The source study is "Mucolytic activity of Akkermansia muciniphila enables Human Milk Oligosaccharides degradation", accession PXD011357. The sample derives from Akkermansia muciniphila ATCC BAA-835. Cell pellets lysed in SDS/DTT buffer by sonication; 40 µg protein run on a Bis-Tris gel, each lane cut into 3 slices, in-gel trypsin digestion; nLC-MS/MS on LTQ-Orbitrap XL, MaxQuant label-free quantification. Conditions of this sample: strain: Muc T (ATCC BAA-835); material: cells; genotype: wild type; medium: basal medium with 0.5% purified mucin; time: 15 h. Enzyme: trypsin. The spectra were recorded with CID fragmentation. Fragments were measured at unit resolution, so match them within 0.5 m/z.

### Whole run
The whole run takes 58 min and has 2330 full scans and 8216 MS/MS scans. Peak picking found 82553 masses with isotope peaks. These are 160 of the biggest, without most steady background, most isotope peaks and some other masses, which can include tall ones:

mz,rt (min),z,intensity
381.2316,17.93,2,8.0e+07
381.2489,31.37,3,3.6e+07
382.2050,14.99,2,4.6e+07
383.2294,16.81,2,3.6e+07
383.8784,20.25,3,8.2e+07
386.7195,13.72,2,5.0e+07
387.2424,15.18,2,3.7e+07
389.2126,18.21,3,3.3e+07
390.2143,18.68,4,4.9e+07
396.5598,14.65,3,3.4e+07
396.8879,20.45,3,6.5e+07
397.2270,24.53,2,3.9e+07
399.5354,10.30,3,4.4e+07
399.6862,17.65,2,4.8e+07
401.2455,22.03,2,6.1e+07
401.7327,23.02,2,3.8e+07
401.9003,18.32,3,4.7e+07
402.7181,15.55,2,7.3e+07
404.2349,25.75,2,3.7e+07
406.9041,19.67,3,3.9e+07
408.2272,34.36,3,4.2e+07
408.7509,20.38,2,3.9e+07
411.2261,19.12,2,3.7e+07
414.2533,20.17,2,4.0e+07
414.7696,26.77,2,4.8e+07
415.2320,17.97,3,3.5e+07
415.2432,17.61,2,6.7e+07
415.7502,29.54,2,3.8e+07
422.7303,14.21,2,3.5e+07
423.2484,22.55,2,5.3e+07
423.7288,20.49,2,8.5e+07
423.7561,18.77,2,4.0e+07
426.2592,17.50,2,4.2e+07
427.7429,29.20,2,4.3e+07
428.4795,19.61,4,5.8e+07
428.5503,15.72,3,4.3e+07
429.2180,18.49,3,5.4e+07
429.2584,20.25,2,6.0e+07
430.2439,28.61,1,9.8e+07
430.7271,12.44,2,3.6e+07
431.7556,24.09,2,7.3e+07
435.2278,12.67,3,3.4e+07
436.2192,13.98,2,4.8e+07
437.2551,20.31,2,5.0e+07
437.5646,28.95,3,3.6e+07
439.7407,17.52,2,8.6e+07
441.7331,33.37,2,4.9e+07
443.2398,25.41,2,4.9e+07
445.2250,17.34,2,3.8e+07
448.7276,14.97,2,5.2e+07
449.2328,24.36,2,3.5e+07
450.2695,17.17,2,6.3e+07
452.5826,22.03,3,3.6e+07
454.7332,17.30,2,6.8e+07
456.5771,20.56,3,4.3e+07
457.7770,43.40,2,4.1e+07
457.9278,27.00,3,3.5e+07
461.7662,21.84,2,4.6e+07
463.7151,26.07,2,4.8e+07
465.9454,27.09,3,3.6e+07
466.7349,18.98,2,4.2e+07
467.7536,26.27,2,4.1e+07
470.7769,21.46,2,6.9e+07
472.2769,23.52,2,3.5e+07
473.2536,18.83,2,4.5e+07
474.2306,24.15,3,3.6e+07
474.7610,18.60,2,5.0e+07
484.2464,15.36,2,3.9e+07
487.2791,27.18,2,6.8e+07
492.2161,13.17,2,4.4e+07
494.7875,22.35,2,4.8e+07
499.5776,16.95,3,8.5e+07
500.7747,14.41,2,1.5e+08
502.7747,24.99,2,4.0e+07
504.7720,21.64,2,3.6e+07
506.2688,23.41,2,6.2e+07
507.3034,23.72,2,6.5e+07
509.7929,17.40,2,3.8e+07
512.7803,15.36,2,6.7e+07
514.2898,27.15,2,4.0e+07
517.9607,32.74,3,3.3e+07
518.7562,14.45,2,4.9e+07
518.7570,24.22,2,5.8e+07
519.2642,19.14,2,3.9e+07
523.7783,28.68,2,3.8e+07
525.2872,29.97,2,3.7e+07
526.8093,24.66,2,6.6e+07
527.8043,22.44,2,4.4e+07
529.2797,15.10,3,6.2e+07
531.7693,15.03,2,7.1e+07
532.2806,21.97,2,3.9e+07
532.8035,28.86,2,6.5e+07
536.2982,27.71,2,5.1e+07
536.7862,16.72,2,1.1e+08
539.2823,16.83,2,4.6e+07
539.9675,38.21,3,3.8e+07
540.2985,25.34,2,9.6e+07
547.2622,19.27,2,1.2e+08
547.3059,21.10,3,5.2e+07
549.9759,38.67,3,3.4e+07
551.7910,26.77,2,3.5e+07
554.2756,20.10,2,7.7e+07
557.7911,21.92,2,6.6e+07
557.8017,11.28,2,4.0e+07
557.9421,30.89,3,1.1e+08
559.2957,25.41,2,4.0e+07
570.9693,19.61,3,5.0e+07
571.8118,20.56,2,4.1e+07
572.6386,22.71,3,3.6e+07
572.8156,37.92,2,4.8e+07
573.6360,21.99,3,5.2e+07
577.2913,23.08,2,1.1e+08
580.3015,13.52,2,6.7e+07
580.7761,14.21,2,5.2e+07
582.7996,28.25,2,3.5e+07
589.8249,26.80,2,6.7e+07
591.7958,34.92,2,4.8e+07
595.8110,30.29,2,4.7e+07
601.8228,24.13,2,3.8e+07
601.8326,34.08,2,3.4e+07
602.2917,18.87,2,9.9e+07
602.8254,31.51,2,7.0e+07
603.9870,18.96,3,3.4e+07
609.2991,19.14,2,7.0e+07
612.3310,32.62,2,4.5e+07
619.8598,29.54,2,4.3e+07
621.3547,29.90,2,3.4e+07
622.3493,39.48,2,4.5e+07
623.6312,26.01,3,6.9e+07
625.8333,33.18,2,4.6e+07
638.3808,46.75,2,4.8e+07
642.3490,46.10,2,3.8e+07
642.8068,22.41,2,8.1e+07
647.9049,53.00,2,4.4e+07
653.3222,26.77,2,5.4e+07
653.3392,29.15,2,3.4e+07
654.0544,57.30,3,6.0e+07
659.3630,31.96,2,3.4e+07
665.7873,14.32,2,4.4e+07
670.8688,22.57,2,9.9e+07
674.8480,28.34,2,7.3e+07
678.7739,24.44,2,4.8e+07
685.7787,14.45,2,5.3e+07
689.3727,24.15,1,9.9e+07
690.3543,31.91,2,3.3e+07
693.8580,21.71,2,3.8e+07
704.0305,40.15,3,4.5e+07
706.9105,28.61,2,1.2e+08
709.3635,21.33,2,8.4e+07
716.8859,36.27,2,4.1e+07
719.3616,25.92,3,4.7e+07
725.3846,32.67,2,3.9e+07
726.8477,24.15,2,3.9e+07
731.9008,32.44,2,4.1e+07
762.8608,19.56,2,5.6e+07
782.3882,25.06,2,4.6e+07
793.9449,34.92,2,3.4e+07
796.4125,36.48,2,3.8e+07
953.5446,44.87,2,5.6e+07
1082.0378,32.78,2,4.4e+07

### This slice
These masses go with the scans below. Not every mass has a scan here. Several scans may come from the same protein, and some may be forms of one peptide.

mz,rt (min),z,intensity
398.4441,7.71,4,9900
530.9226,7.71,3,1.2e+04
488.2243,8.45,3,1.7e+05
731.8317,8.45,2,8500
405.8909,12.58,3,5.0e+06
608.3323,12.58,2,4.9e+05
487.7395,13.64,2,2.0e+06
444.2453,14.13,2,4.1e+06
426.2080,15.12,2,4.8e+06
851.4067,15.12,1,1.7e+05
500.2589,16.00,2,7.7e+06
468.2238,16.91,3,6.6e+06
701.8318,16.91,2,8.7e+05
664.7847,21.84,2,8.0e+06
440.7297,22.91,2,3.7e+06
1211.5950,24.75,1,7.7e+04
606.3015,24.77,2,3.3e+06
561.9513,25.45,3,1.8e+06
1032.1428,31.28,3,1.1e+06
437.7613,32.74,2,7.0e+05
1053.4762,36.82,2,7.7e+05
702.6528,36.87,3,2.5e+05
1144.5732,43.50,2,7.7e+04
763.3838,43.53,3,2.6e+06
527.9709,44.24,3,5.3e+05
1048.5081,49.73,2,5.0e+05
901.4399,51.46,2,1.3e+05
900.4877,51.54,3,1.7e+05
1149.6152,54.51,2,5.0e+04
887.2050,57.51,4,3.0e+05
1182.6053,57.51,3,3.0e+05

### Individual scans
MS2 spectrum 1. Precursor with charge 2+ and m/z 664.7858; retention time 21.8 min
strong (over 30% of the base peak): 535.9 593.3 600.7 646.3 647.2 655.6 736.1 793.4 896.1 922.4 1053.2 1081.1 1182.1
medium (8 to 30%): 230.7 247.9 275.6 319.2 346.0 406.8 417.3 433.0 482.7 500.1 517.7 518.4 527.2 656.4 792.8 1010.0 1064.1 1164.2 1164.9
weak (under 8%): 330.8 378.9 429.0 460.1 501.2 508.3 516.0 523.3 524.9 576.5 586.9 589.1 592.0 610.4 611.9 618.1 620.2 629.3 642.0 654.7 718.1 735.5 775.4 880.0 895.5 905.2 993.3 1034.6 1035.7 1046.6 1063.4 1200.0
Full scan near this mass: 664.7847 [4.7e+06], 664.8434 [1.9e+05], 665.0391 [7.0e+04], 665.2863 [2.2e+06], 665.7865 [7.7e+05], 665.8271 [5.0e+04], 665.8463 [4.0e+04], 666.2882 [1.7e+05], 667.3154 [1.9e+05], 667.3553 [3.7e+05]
Call: GAFMEEAC[Carbamidomethyl]NATK - very high, 99%
Source protein: Malonyl CoA-acyl carrier protein transacylase (Amuc_1507, B2UL55)
Assignments:
247.9,y(2)+ or a(3)+
275.6,b(3)+
319.2,y(3)+
378.9,a(4)+
406.8,b(4)+
433.0,y(4)+
527.2,y(9)++
535.9,b(5)+
593.3,y(5)+
600.7,y(10)++
655.6,p-H2O++
718.1,b(7)-H2O+
736.1,b(7)+
793.4,y(7)+
896.1,b(8)+
905.2,y(8)-NH3+
922.4,y(8)+
993.3,b(9)-NH3+
1010.0,b(9)+
1053.2,y(9)+
1064.1,b(10)-NH3+
1081.1,b(10)+
1164.2,b(11)-H2O+
1182.1,b(11)+

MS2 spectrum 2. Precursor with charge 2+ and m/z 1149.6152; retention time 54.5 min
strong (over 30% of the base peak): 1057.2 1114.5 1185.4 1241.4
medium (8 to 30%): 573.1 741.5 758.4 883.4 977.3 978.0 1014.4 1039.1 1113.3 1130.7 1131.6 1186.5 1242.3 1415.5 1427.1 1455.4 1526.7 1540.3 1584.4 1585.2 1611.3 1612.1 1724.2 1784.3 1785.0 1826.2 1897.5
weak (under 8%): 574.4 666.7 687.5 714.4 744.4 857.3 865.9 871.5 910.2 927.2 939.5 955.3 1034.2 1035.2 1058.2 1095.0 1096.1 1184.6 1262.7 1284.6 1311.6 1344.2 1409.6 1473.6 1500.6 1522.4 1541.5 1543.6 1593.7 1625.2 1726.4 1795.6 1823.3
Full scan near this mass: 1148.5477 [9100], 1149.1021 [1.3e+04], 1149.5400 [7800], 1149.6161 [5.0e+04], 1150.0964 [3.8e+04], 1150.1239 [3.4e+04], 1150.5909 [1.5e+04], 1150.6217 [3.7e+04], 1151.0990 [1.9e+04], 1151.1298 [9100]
Call: EATVISIEDVPSLEAAVAELNK - high, 90%
Source protein: Malonyl CoA-acyl carrier protein transacylase (Amuc_1507, B2UL55)
Assignments:
573.1,a(6)+ or y(11)++
927.2,y(9)-NH3+
1039.1,b(10)-H2O+
1057.2,y(10)+ or b(10)+
1241.4,y(12)+
1242.3,y(12)+ 13C
1455.4,y(14)+
1584.4,y(15)+
1795.6,b(18)+
1897.5,y(18)+

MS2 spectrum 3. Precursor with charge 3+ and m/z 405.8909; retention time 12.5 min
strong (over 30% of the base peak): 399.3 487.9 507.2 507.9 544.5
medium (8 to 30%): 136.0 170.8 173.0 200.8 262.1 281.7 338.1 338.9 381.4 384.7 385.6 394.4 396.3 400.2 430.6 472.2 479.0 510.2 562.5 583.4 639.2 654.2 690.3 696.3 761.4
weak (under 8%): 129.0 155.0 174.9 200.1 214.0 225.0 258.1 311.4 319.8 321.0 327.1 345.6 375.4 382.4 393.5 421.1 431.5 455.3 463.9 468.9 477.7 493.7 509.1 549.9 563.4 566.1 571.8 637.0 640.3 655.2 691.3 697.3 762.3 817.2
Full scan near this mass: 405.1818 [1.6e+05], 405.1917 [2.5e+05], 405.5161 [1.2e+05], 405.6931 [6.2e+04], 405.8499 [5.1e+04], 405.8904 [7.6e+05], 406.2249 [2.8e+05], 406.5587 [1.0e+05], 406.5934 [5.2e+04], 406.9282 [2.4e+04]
Call: KLNVAGAYHSR - very high, 99%
Source protein: Malonyl CoA-acyl carrier protein transacylase (Amuc_1507, B2UL55)
Assignments:
136.0,Y immonium
200.1,y(3)++
262.1,y(2)+
281.7,y(4)++ or y(8)-H2O+++
345.6,y(6)++
381.4,y(7)++
399.3,y(3)+
455.3,b(4)+
477.7,b(9)++
487.9,y(9)++
544.5,y(10)++
583.4,b(6)+
690.3,y(6)+
691.3,y(6)+ 13C
761.4,y(7)+
762.3,y(7)+ 13C

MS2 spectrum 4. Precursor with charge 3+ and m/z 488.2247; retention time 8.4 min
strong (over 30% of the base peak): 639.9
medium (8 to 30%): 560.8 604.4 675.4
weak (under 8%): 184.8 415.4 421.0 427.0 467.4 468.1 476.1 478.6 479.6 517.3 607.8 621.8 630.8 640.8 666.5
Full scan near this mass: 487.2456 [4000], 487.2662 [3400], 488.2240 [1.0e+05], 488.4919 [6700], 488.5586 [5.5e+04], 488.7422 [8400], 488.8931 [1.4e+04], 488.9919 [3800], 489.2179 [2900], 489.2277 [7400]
Call: LAASSSM[Oxidation]AAEDHTR - high, 90%
Source protein: Uncharacterized protein (Amuc_1717, B2UMH9)
Assignments:
427.0,y(12)+++
560.8,y(10)++
604.4,y(11)++
630.8,y(12)-H2O++
639.9,y(12)++
675.4,y(13)++

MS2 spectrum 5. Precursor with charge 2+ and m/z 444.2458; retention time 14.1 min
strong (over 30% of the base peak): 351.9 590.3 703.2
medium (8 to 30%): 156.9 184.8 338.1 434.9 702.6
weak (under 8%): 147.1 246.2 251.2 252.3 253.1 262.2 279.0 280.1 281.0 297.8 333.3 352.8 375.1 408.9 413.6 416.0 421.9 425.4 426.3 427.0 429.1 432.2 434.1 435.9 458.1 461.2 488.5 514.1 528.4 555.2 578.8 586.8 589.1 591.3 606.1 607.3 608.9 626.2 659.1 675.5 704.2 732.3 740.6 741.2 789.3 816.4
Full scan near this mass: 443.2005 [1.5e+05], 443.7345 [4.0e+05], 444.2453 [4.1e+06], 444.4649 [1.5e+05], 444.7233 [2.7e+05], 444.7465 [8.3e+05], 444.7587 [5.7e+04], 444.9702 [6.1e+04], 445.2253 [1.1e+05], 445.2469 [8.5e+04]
Call: ALIEQADK - very high, 99%
Source protein: Malonyl CoA-acyl carrier protein transacylase (Amuc_1507, B2UL55)
Assignments:
156.9,a(2)+
184.8,b(2)+
351.9,y(6)++
427.0,b(4)+
434.9,p-H2O++
461.2,y(4)+
590.3,y(5)+
591.3,y(5)+ 13C
626.2,b(6)+
703.2,y(6)+
704.2,y(6)+ 13C
741.2,b(7)+

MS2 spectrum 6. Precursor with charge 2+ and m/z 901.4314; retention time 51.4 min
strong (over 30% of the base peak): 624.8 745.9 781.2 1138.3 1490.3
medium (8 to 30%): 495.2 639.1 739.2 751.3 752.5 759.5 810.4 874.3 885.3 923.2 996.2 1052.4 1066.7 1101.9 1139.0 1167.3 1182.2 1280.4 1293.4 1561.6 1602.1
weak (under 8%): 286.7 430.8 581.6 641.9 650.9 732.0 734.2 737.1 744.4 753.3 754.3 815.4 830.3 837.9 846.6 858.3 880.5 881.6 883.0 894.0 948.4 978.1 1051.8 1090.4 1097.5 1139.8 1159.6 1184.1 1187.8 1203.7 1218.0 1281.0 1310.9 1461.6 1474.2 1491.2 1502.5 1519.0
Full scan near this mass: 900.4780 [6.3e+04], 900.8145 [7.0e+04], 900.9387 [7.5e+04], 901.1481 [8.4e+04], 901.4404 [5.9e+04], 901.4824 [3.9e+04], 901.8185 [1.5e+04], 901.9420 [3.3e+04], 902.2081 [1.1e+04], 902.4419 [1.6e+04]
Call: AC[Carbamidomethyl]YMAHFFSLVGKDR - low, 40% or something unlisted - low, 60%
Source protein: Uncharacterized protein (AMLFYP55_01491, A0A6N2VIT7), if the peptide is right
Assignments:
639.1,y(11)++
734.2,b(6)+
1097.5,b(9)-H2O+
1187.8,y(10)-H2O+

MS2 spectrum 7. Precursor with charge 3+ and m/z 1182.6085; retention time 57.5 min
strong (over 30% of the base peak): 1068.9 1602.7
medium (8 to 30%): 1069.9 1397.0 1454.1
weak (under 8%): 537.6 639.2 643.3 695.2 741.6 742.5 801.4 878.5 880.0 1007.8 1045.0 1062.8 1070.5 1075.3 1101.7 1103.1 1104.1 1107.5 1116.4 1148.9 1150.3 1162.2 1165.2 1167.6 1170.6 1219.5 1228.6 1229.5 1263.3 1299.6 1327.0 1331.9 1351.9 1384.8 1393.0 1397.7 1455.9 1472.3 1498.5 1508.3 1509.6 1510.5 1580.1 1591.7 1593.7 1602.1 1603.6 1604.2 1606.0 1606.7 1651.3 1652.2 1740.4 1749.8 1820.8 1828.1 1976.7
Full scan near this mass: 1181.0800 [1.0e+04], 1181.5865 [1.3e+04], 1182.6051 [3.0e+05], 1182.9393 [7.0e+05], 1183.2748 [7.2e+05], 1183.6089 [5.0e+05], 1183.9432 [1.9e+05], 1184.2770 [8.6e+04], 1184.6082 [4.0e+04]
Call: ELVPSLNPVAAAGLSLGEFTAHAAAGTYSFEEGLR - very high, 99%
Source protein: Malonyl CoA-acyl carrier protein transacylase (Amuc_1507, B2UL55)
Assignments:
1068.9,y(32)+++
1150.3,b(24)-H2O++
1229.5,y(11)+
1299.6,y(26)++
1397.0,y(28)++
1454.1,y(29)++
1602.7,y(32)++
1652.2,y(33)++

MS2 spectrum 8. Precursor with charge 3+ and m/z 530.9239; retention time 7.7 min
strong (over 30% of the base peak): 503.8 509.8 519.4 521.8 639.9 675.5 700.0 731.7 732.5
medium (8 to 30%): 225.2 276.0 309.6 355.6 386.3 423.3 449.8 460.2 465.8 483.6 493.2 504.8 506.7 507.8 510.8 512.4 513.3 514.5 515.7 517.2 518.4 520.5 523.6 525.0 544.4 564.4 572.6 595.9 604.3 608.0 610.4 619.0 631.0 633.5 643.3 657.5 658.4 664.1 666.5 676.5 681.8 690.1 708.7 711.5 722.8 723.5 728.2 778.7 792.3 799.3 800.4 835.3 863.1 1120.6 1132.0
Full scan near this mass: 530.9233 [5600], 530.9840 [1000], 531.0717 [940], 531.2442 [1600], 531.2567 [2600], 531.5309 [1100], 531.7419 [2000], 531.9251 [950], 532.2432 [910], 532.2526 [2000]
Relative to scan 4, this peptide measures about 128.10 Da heavier. Recurring here: scan 4's y(11)++, y(12)++ and y(13)++.
Call: KLAASSSM[Oxidation]AAEDHTR - very high, 99%
Source protein: Uncharacterized protein (Amuc_1717, B2UMH9)
Assignments:
225.2,b(2)-NH3+
517.2,y(9)++
525.0,p-H2O+++
604.3,y(11)++
639.9,y(12)++
657.5,y(5)+
675.5,y(13)++
700.0,b(14)-H2O++
708.7,b(14)++
728.2,y(6)+
731.7,y(14)++
792.3,b(8)+
799.3,y(7)+
800.4,y(7)+ 13C
1120.6,y(10)+

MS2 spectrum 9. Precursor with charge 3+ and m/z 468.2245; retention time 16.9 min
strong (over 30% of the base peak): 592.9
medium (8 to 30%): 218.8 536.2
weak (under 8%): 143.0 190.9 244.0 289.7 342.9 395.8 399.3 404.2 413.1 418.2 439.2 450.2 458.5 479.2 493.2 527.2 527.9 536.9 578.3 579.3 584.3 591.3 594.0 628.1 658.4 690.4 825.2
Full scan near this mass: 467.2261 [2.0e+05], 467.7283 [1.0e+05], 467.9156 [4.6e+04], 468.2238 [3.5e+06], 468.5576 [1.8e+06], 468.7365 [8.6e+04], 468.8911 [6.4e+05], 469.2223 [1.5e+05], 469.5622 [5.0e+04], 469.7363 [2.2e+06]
Call: SMLEHQVC[Carbamidomethyl]GSVR - high, 90%
Source protein: Malonyl CoA-acyl carrier protein transacylase (Amuc_1507, B2UL55)
Assignments:
190.9,a(2)+
218.8,b(2)+
289.7,y(5)++
395.8,y(10)+++
413.1,b(7)++
418.2,y(4)+
493.2,b(8)++
536.2,y(9)++
578.3,y(5)+
579.3,y(5)+ 13C
592.9,y(10)++
658.4,y(11)++

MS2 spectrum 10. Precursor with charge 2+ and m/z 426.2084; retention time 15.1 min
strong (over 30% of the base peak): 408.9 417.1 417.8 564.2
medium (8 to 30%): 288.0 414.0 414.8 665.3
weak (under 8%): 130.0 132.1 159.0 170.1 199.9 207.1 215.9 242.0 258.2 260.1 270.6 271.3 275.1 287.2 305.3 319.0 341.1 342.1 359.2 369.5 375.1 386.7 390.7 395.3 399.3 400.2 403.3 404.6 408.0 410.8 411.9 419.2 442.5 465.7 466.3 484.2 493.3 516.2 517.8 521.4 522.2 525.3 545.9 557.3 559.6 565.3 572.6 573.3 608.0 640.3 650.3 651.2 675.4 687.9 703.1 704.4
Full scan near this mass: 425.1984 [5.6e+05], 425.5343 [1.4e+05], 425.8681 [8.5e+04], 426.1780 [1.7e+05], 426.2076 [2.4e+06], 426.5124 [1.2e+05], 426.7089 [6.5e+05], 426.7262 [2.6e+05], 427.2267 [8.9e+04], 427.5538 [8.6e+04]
Call: WTASMQK - high, 90%
Source protein: Malonyl CoA-acyl carrier protein transacylase (Amuc_1507, B2UL55)
Assignments:
260.1,a(2)+
275.1,y(2)+
288.0,b(2)+
341.1,b(3)-H2O+
359.2,b(3)+
417.1,p-H2O++
493.3,y(4)+
564.2,y(5)+
565.3,y(5)+ 13C
665.3,y(6)+

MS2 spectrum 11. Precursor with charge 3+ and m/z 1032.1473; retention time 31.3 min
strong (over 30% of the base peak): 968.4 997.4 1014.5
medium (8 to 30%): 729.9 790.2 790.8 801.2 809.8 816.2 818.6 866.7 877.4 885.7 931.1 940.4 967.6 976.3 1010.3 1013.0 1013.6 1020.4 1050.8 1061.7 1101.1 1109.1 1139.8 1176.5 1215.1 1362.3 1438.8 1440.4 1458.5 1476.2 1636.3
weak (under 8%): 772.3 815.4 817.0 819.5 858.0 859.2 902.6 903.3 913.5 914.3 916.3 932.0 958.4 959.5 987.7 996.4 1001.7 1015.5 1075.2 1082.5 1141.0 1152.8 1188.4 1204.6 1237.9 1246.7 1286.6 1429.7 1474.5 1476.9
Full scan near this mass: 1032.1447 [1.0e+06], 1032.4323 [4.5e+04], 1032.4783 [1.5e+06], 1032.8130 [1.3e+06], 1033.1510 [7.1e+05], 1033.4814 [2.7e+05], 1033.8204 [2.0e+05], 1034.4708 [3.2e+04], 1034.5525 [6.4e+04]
Call: LAQEC[Carbamidomethyl]DVDVANFNC[Carbamidomethyl]PGQTVVSGTEEGVAK - high, 90%
Source protein: Malonyl CoA-acyl carrier protein transacylase (Amuc_1507, B2UL55)
Assignments:
729.9,y(15)++
790.2,y(8)+
809.8,y(16)++ or b(14)-H2O++
816.2,b(7)+
818.6,b(14)++
859.2,y(9)-H2O+
866.7,y(17)++
877.4,y(9)+
931.1,b(8)+
932.0,b(8)+ 13C
940.4,y(18)++
958.4,y(10)-H2O+
976.3,y(10)+
997.4,y(19)++
1010.3,b(18)++
1050.8,b(19)-H2O++
1075.2,y(11)+
1082.5,y(21)++
1101.1,b(10)+
1109.1,b(20)++
1139.8,y(22)++
1152.8,b(21)++
1176.5,y(12)+
1362.3,b(12)+
1438.8,b(27)++
1458.5,y(15)+
1474.5,b(28)++
1636.3,b(14)+

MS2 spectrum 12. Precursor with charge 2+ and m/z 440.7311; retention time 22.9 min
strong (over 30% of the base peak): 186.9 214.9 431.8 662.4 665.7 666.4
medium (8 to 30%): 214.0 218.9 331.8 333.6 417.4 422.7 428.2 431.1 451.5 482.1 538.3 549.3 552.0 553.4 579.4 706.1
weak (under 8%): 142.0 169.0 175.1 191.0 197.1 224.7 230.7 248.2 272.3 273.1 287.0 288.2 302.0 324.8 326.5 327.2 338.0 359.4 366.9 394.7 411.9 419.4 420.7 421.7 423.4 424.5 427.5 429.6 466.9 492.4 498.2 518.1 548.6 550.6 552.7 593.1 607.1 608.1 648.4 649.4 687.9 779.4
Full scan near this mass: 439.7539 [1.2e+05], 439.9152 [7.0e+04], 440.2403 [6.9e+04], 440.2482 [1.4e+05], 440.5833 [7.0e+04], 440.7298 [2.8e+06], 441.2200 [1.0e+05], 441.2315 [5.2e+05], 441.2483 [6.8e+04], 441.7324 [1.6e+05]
Call: LAFTDTGR - very low, 25% or something unlisted - moderate, 75%
Source protein: Polysaccharide pyruvyl transferase domain-containing protein (CXU22_03480, A0A2N8HF21), if the peptide is right
Assignments:
175.1,y(1)+
214.0,y(2)-H2O+
431.8,p-H2O++
549.3,y(5)+
706.1,b(7)+

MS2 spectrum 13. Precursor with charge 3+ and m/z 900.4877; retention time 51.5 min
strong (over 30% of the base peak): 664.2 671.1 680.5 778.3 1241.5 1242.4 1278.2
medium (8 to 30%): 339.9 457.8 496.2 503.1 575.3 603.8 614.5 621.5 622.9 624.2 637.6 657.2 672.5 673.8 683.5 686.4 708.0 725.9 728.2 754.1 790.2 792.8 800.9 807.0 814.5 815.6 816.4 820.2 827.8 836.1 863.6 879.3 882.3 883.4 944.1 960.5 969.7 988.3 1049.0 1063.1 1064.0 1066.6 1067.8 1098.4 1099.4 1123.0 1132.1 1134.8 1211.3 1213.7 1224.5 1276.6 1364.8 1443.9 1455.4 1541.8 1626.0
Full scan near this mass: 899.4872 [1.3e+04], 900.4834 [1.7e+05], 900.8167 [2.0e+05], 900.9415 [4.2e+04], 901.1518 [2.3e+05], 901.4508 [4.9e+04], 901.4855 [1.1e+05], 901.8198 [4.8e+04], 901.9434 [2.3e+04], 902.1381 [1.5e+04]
Call: IC[Carbamidomethyl]KEATVISIEDVPSLEAAVAELNK - high, 90%
Source protein: Malonyl CoA-acyl carrier protein transacylase (Amuc_1507, B2UL55)
Assignments:
503.1,y(4)+
621.5,y(12)++
622.9,b(11)++
671.1,y(13)++
680.5,b(12)++
728.2,y(14)++
778.3,b(14)++
792.8,y(15)++
1099.4,b(21)++
1213.7,y(23)++
1241.5,y(12)+
1242.4,y(12)+ 13C

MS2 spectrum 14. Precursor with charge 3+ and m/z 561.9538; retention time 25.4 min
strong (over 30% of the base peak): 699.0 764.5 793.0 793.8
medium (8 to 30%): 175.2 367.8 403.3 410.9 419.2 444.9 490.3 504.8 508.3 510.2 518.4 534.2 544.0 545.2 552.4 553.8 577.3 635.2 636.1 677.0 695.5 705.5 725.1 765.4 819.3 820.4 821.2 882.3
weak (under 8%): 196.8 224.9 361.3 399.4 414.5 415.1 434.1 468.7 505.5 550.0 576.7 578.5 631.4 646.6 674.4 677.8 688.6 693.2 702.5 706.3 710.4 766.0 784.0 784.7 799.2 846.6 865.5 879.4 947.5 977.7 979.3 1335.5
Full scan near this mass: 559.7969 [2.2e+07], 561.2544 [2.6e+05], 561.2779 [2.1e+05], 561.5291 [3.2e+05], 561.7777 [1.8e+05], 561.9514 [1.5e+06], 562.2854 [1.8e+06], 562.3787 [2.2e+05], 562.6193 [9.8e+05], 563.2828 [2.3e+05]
Call: VGMGKDLYDQYPVAK - very high, 99%
Source protein: Malonyl CoA-acyl carrier protein transacylase (Amuc_1507, B2UL55)
Assignments:
410.9,y(7)++
490.3,b(9)++
510.2,y(13)+++
545.2,b(10)-H2O++
577.3,y(5)+
699.0,y(12)++
705.5,y(6)+
725.1,b(13)-H2O++
764.5,y(13)++
784.0,y(14)-H2O++
793.0,y(14)++
979.3,b(9)+

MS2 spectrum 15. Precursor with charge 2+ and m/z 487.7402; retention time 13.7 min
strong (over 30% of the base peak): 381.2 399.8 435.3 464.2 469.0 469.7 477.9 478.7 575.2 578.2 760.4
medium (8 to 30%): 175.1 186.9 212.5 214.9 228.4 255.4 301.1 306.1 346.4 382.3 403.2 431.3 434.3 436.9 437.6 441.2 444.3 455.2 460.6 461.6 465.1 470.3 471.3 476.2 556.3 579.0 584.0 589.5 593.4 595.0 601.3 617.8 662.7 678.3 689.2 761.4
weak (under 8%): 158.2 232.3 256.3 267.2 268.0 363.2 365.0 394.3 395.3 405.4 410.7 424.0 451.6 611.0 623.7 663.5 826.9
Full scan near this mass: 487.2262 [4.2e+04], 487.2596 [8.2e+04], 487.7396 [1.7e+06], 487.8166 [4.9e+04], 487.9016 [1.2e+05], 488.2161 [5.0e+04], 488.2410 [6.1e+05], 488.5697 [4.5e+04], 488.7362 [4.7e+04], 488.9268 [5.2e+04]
Call: LTANPDMGR - very high, 99%
Source protein: Uncharacterized protein (Amuc_1717, B2UMH9)
Assignments:
175.1,y(1)+
186.9,a(2)+
214.9,b(2)+
268.0,b(3)-H2O+
363.2,y(3)+
431.3,y(8)++
477.9,y(4)+
478.7,p-H2O++
575.2,y(5)+
689.2,y(6)+
760.4,y(7)+
761.4,y(7)+ 13C

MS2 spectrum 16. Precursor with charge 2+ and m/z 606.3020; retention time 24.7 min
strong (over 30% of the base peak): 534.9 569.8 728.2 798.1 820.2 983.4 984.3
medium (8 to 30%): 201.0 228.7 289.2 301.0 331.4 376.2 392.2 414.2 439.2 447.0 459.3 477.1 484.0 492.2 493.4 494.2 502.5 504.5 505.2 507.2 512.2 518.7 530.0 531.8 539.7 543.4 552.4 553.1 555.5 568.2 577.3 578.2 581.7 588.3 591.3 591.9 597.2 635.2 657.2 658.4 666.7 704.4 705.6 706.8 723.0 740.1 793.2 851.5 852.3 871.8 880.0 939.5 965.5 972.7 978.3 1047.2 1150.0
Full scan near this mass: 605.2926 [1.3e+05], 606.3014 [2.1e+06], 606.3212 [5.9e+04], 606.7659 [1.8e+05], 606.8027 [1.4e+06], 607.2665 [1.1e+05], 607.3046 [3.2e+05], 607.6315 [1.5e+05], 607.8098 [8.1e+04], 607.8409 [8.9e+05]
Call: DLYDQYPVAK - very high, 99%
Source protein: Malonyl CoA-acyl carrier protein transacylase (Amuc_1507, B2UL55)
Assignments:
201.0,a(2)+ or y(2)-NH3+
289.2,y(5)++
392.2,b(3)+
414.2,y(4)+
492.2,y(8)++
507.2,b(4)+
577.3,y(5)+
597.2,p-H2O++
635.2,b(5)+
798.1,b(6)+
820.2,y(7)+
983.4,y(8)+
984.3,y(8)+ 13C

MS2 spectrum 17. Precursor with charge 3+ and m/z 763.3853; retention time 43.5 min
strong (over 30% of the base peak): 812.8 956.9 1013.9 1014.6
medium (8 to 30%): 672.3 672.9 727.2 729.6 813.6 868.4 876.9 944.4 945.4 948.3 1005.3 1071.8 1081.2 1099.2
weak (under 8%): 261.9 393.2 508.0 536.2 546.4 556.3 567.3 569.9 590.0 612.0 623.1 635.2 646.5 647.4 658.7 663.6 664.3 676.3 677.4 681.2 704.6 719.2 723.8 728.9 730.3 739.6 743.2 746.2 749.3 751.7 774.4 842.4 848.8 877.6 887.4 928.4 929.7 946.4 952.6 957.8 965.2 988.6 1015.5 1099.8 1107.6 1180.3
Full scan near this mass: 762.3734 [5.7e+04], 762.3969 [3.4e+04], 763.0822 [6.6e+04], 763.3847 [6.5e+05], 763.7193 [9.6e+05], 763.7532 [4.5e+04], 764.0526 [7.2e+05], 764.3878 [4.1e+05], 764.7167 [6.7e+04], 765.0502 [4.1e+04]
Call: TC[Carbamidomethyl]NC[Carbamidomethyl]QPALYVHGLAC[Carbamidomethyl]LAVLK - very high, 99%
Source protein: Malonyl CoA-acyl carrier protein transacylase (Amuc_1507, B2UL55)
Assignments:
261.9,b(2)+
536.2,b(4)+
672.3,y(12)++
728.9,y(13)++
743.2,b(6)-H2O+
774.4,y(7)+
812.8,y(15)++
868.4,y(16)-NH3++ or y(16)-H2O++
876.9,y(16)++
887.4,y(8)+
928.4,b(8)-NH3+
944.4,y(9)+
956.9,y(17)++
1013.9,y(18)++
1071.8,b(19)++

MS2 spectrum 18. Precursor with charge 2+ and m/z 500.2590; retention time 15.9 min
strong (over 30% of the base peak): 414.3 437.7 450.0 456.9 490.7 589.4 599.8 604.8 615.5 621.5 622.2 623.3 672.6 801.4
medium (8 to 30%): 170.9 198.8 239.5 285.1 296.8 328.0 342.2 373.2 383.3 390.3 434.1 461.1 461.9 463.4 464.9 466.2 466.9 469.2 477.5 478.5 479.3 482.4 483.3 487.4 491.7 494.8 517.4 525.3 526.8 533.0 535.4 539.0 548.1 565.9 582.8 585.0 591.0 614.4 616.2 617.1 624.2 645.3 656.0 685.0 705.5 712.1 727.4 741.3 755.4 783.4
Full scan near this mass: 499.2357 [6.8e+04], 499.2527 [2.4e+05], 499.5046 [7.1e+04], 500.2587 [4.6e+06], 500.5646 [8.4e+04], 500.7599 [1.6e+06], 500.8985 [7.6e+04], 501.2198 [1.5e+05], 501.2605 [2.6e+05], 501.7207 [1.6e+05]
Call: VVEGPDDIR - high, 95%
Source protein: Malonyl CoA-acyl carrier protein transacylase (Amuc_1507, B2UL55)
Assignments:
482.4,b(5)+
615.5,y(5)+
672.6,y(6)+
801.4,y(7)+

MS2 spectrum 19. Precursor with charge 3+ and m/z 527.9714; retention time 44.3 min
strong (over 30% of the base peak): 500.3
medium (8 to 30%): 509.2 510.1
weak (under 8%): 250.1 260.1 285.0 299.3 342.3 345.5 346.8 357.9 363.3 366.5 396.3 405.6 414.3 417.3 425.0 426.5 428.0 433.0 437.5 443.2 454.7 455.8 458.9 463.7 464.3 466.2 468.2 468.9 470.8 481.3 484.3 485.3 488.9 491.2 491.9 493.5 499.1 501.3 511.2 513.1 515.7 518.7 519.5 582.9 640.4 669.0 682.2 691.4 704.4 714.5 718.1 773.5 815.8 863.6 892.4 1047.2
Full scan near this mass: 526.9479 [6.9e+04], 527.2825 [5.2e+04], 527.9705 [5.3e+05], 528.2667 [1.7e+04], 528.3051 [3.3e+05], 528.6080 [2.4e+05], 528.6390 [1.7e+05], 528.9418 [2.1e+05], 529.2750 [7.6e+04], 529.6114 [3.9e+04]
Call: no peptide assigned

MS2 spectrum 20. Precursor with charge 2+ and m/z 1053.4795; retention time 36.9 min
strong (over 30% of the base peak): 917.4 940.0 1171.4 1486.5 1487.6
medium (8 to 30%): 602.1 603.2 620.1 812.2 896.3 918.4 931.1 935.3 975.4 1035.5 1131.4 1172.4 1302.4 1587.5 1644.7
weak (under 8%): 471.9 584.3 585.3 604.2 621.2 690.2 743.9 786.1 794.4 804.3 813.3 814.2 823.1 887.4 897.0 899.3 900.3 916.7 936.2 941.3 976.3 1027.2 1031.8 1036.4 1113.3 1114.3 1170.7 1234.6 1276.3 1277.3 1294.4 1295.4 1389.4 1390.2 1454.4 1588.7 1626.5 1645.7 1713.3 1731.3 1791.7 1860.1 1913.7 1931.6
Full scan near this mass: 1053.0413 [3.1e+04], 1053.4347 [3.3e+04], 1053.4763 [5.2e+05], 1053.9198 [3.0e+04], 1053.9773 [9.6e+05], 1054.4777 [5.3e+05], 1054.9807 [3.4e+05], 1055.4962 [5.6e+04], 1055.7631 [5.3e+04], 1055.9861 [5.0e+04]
Call: NISFGTPSMPVYC[Carbamidomethyl]NYEAR - very high, 99%
Source protein: Malonyl CoA-acyl carrier protein transacylase (Amuc_1507, B2UL55)
Assignments:
602.1,b(6)-H2O+
620.1,b(6)+
621.2,b(6)+ 13C
804.3,b(8)+
812.2,y(6)+
813.3,y(6)+ 13C
896.3,y(15)++
917.4,b(9)-H2O+
918.4,b(9)-H2O+ 13C
935.3,b(9)+
936.2,b(9)+ 13C
940.0,y(16)++
975.4,y(7)+
976.3,y(7)+ 13C
1131.4,b(11)+
1171.4,y(9)+
1172.4,y(9)+ 13C
1294.4,b(12)+
1295.4,b(12)+ 13C
1302.4,y(10)+
1389.4,y(11)+
1454.4,b(13)+
1486.5,y(12)+
1487.6,y(12)+ 13C
1587.5,y(13)+
1588.7,y(13)+ 13C
1626.5,y(14)-H2O+
1644.7,y(14)+
1645.7,y(14)+ 13C
1791.7,y(15)+
1913.7,b(17)-H2O+
1931.6,b(17)+

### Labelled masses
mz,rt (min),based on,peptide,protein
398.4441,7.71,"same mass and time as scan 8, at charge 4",KLAASSSM[Oxidation]AAEDHTR,Uncharacterized protein (B2UMH9)
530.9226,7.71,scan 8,KLAASSSM[Oxidation]AAEDHTR,Uncharacterized protein (B2UMH9)
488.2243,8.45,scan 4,LAASSSM[Oxidation]AAEDHTR,Uncharacterized protein (B2UMH9)
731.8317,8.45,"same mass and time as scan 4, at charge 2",LAASSSM[Oxidation]AAEDHTR,Uncharacterized protein (B2UMH9)
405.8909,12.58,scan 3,KLNVAGAYHSR,Malonyl CoA-acyl carrier protein transacylase (B2UL55)
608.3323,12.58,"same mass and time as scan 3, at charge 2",KLNVAGAYHSR,Malonyl CoA-acyl carrier protein transacylase (B2UL55)
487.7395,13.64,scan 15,LTANPDMGR,Uncharacterized protein (B2UMH9)
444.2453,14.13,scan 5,ALIEQADK,Malonyl CoA-acyl carrier protein transacylase (B2UL55)
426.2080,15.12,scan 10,WTASMQK,Malonyl CoA-acyl carrier protein transacylase (B2UL55)
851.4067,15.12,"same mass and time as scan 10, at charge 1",WTASMQK,Malonyl CoA-acyl carrier protein transacylase (B2UL55)
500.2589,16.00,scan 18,VVEGPDDIR,Malonyl CoA-acyl carrier protein transacylase (B2UL55)
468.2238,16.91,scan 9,SMLEHQVC[Carbamidomethyl]GSVR,Malonyl CoA-acyl carrier protein transacylase (B2UL55)
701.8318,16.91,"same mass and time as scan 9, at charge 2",SMLEHQVC[Carbamidomethyl]GSVR,Malonyl CoA-acyl carrier protein transacylase (B2UL55)
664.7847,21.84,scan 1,GAFMEEAC[Carbamidomethyl]NATK,Malonyl CoA-acyl carrier protein transacylase (B2UL55)
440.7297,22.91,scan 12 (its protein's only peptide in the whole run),LAFTDTGR (only a guess),"Polysaccharide pyruvyl transferase domain-containing protein (A0A2N8HF21), if the peptide is right (rests on one peptide)"
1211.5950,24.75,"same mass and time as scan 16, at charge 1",DLYDQYPVAK,Malonyl CoA-acyl carrier protein transacylase (B2UL55)
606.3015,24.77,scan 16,DLYDQYPVAK,Malonyl CoA-acyl carrier protein transacylase (B2UL55)
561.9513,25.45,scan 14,VGMGKDLYDQYPVAK,Malonyl CoA-acyl carrier protein transacylase (B2UL55)
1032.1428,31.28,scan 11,LAQEC[Carbamidomethyl]DVDVANFNC[Carbamidomethyl]PGQTVVSGTEEGVAK,Malonyl CoA-acyl carrier protein transacylase (B2UL55)
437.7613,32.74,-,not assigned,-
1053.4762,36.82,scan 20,NISFGTPSMPVYC[Carbamidomethyl]NYEAR,Malonyl CoA-acyl carrier protein transacylase (B2UL55)
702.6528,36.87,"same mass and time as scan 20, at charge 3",NISFGTPSMPVYC[Carbamidomethyl]NYEAR,Malonyl CoA-acyl carrier protein transacylase (B2UL55)
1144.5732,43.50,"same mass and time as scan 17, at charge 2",TC[Carbamidomethyl]NC[Carbamidomethyl]QPALYVHGLAC[Carbamidomethyl]LAVLK,Malonyl CoA-acyl carrier protein transacylase (B2UL55)
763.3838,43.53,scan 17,TC[Carbamidomethyl]NC[Carbamidomethyl]QPALYVHGLAC[Carbamidomethyl]LAVLK,Malonyl CoA-acyl carrier protein transacylase (B2UL55)
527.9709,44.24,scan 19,not assigned,-
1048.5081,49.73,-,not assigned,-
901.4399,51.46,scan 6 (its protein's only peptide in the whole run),AC[Carbamidomethyl]YMAHFFSLVGKDR (only a guess),"Uncharacterized protein (A0A6N2VIT7), if the peptide is right (rests on one peptide)"
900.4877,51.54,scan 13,IC[Carbamidomethyl]KEATVISIEDVPSLEAAVAELNK,Malonyl CoA-acyl carrier protein transacylase (B2UL55)
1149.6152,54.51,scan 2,EATVISIEDVPSLEAAVAELNK,Malonyl CoA-acyl carrier protein transacylase (B2UL55)
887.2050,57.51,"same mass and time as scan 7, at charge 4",ELVPSLNPVAAAGLSLGEFTAHAAAGTYSFEEGLR,Malonyl CoA-acyl carrier protein transacylase (B2UL55)
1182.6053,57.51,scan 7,ELVPSLNPVAAAGLSLGEFTAHAAAGTYSFEEGLR,Malonyl CoA-acyl carrier protein transacylase (B2UL55)

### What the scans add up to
- Scans 1, 2, 3, 5, 7, 9, 10, 11, 13, 14, 16, 17, 18 and 20: 14 peptides of Malonyl CoA-acyl carrier protein transacylase (Amuc_1507, B2UL55). These scans cover residues 15-37, 58-112, 118-129, 146-174, 189-199, 214-259 and 284-308 of its 308 residues.
- Scans 4, 8 and 15: 3 peptides of Uncharacterized protein (Amuc_1717, B2UMH9). These scans cover residues 131-145 and 265-273 of its 530 residues.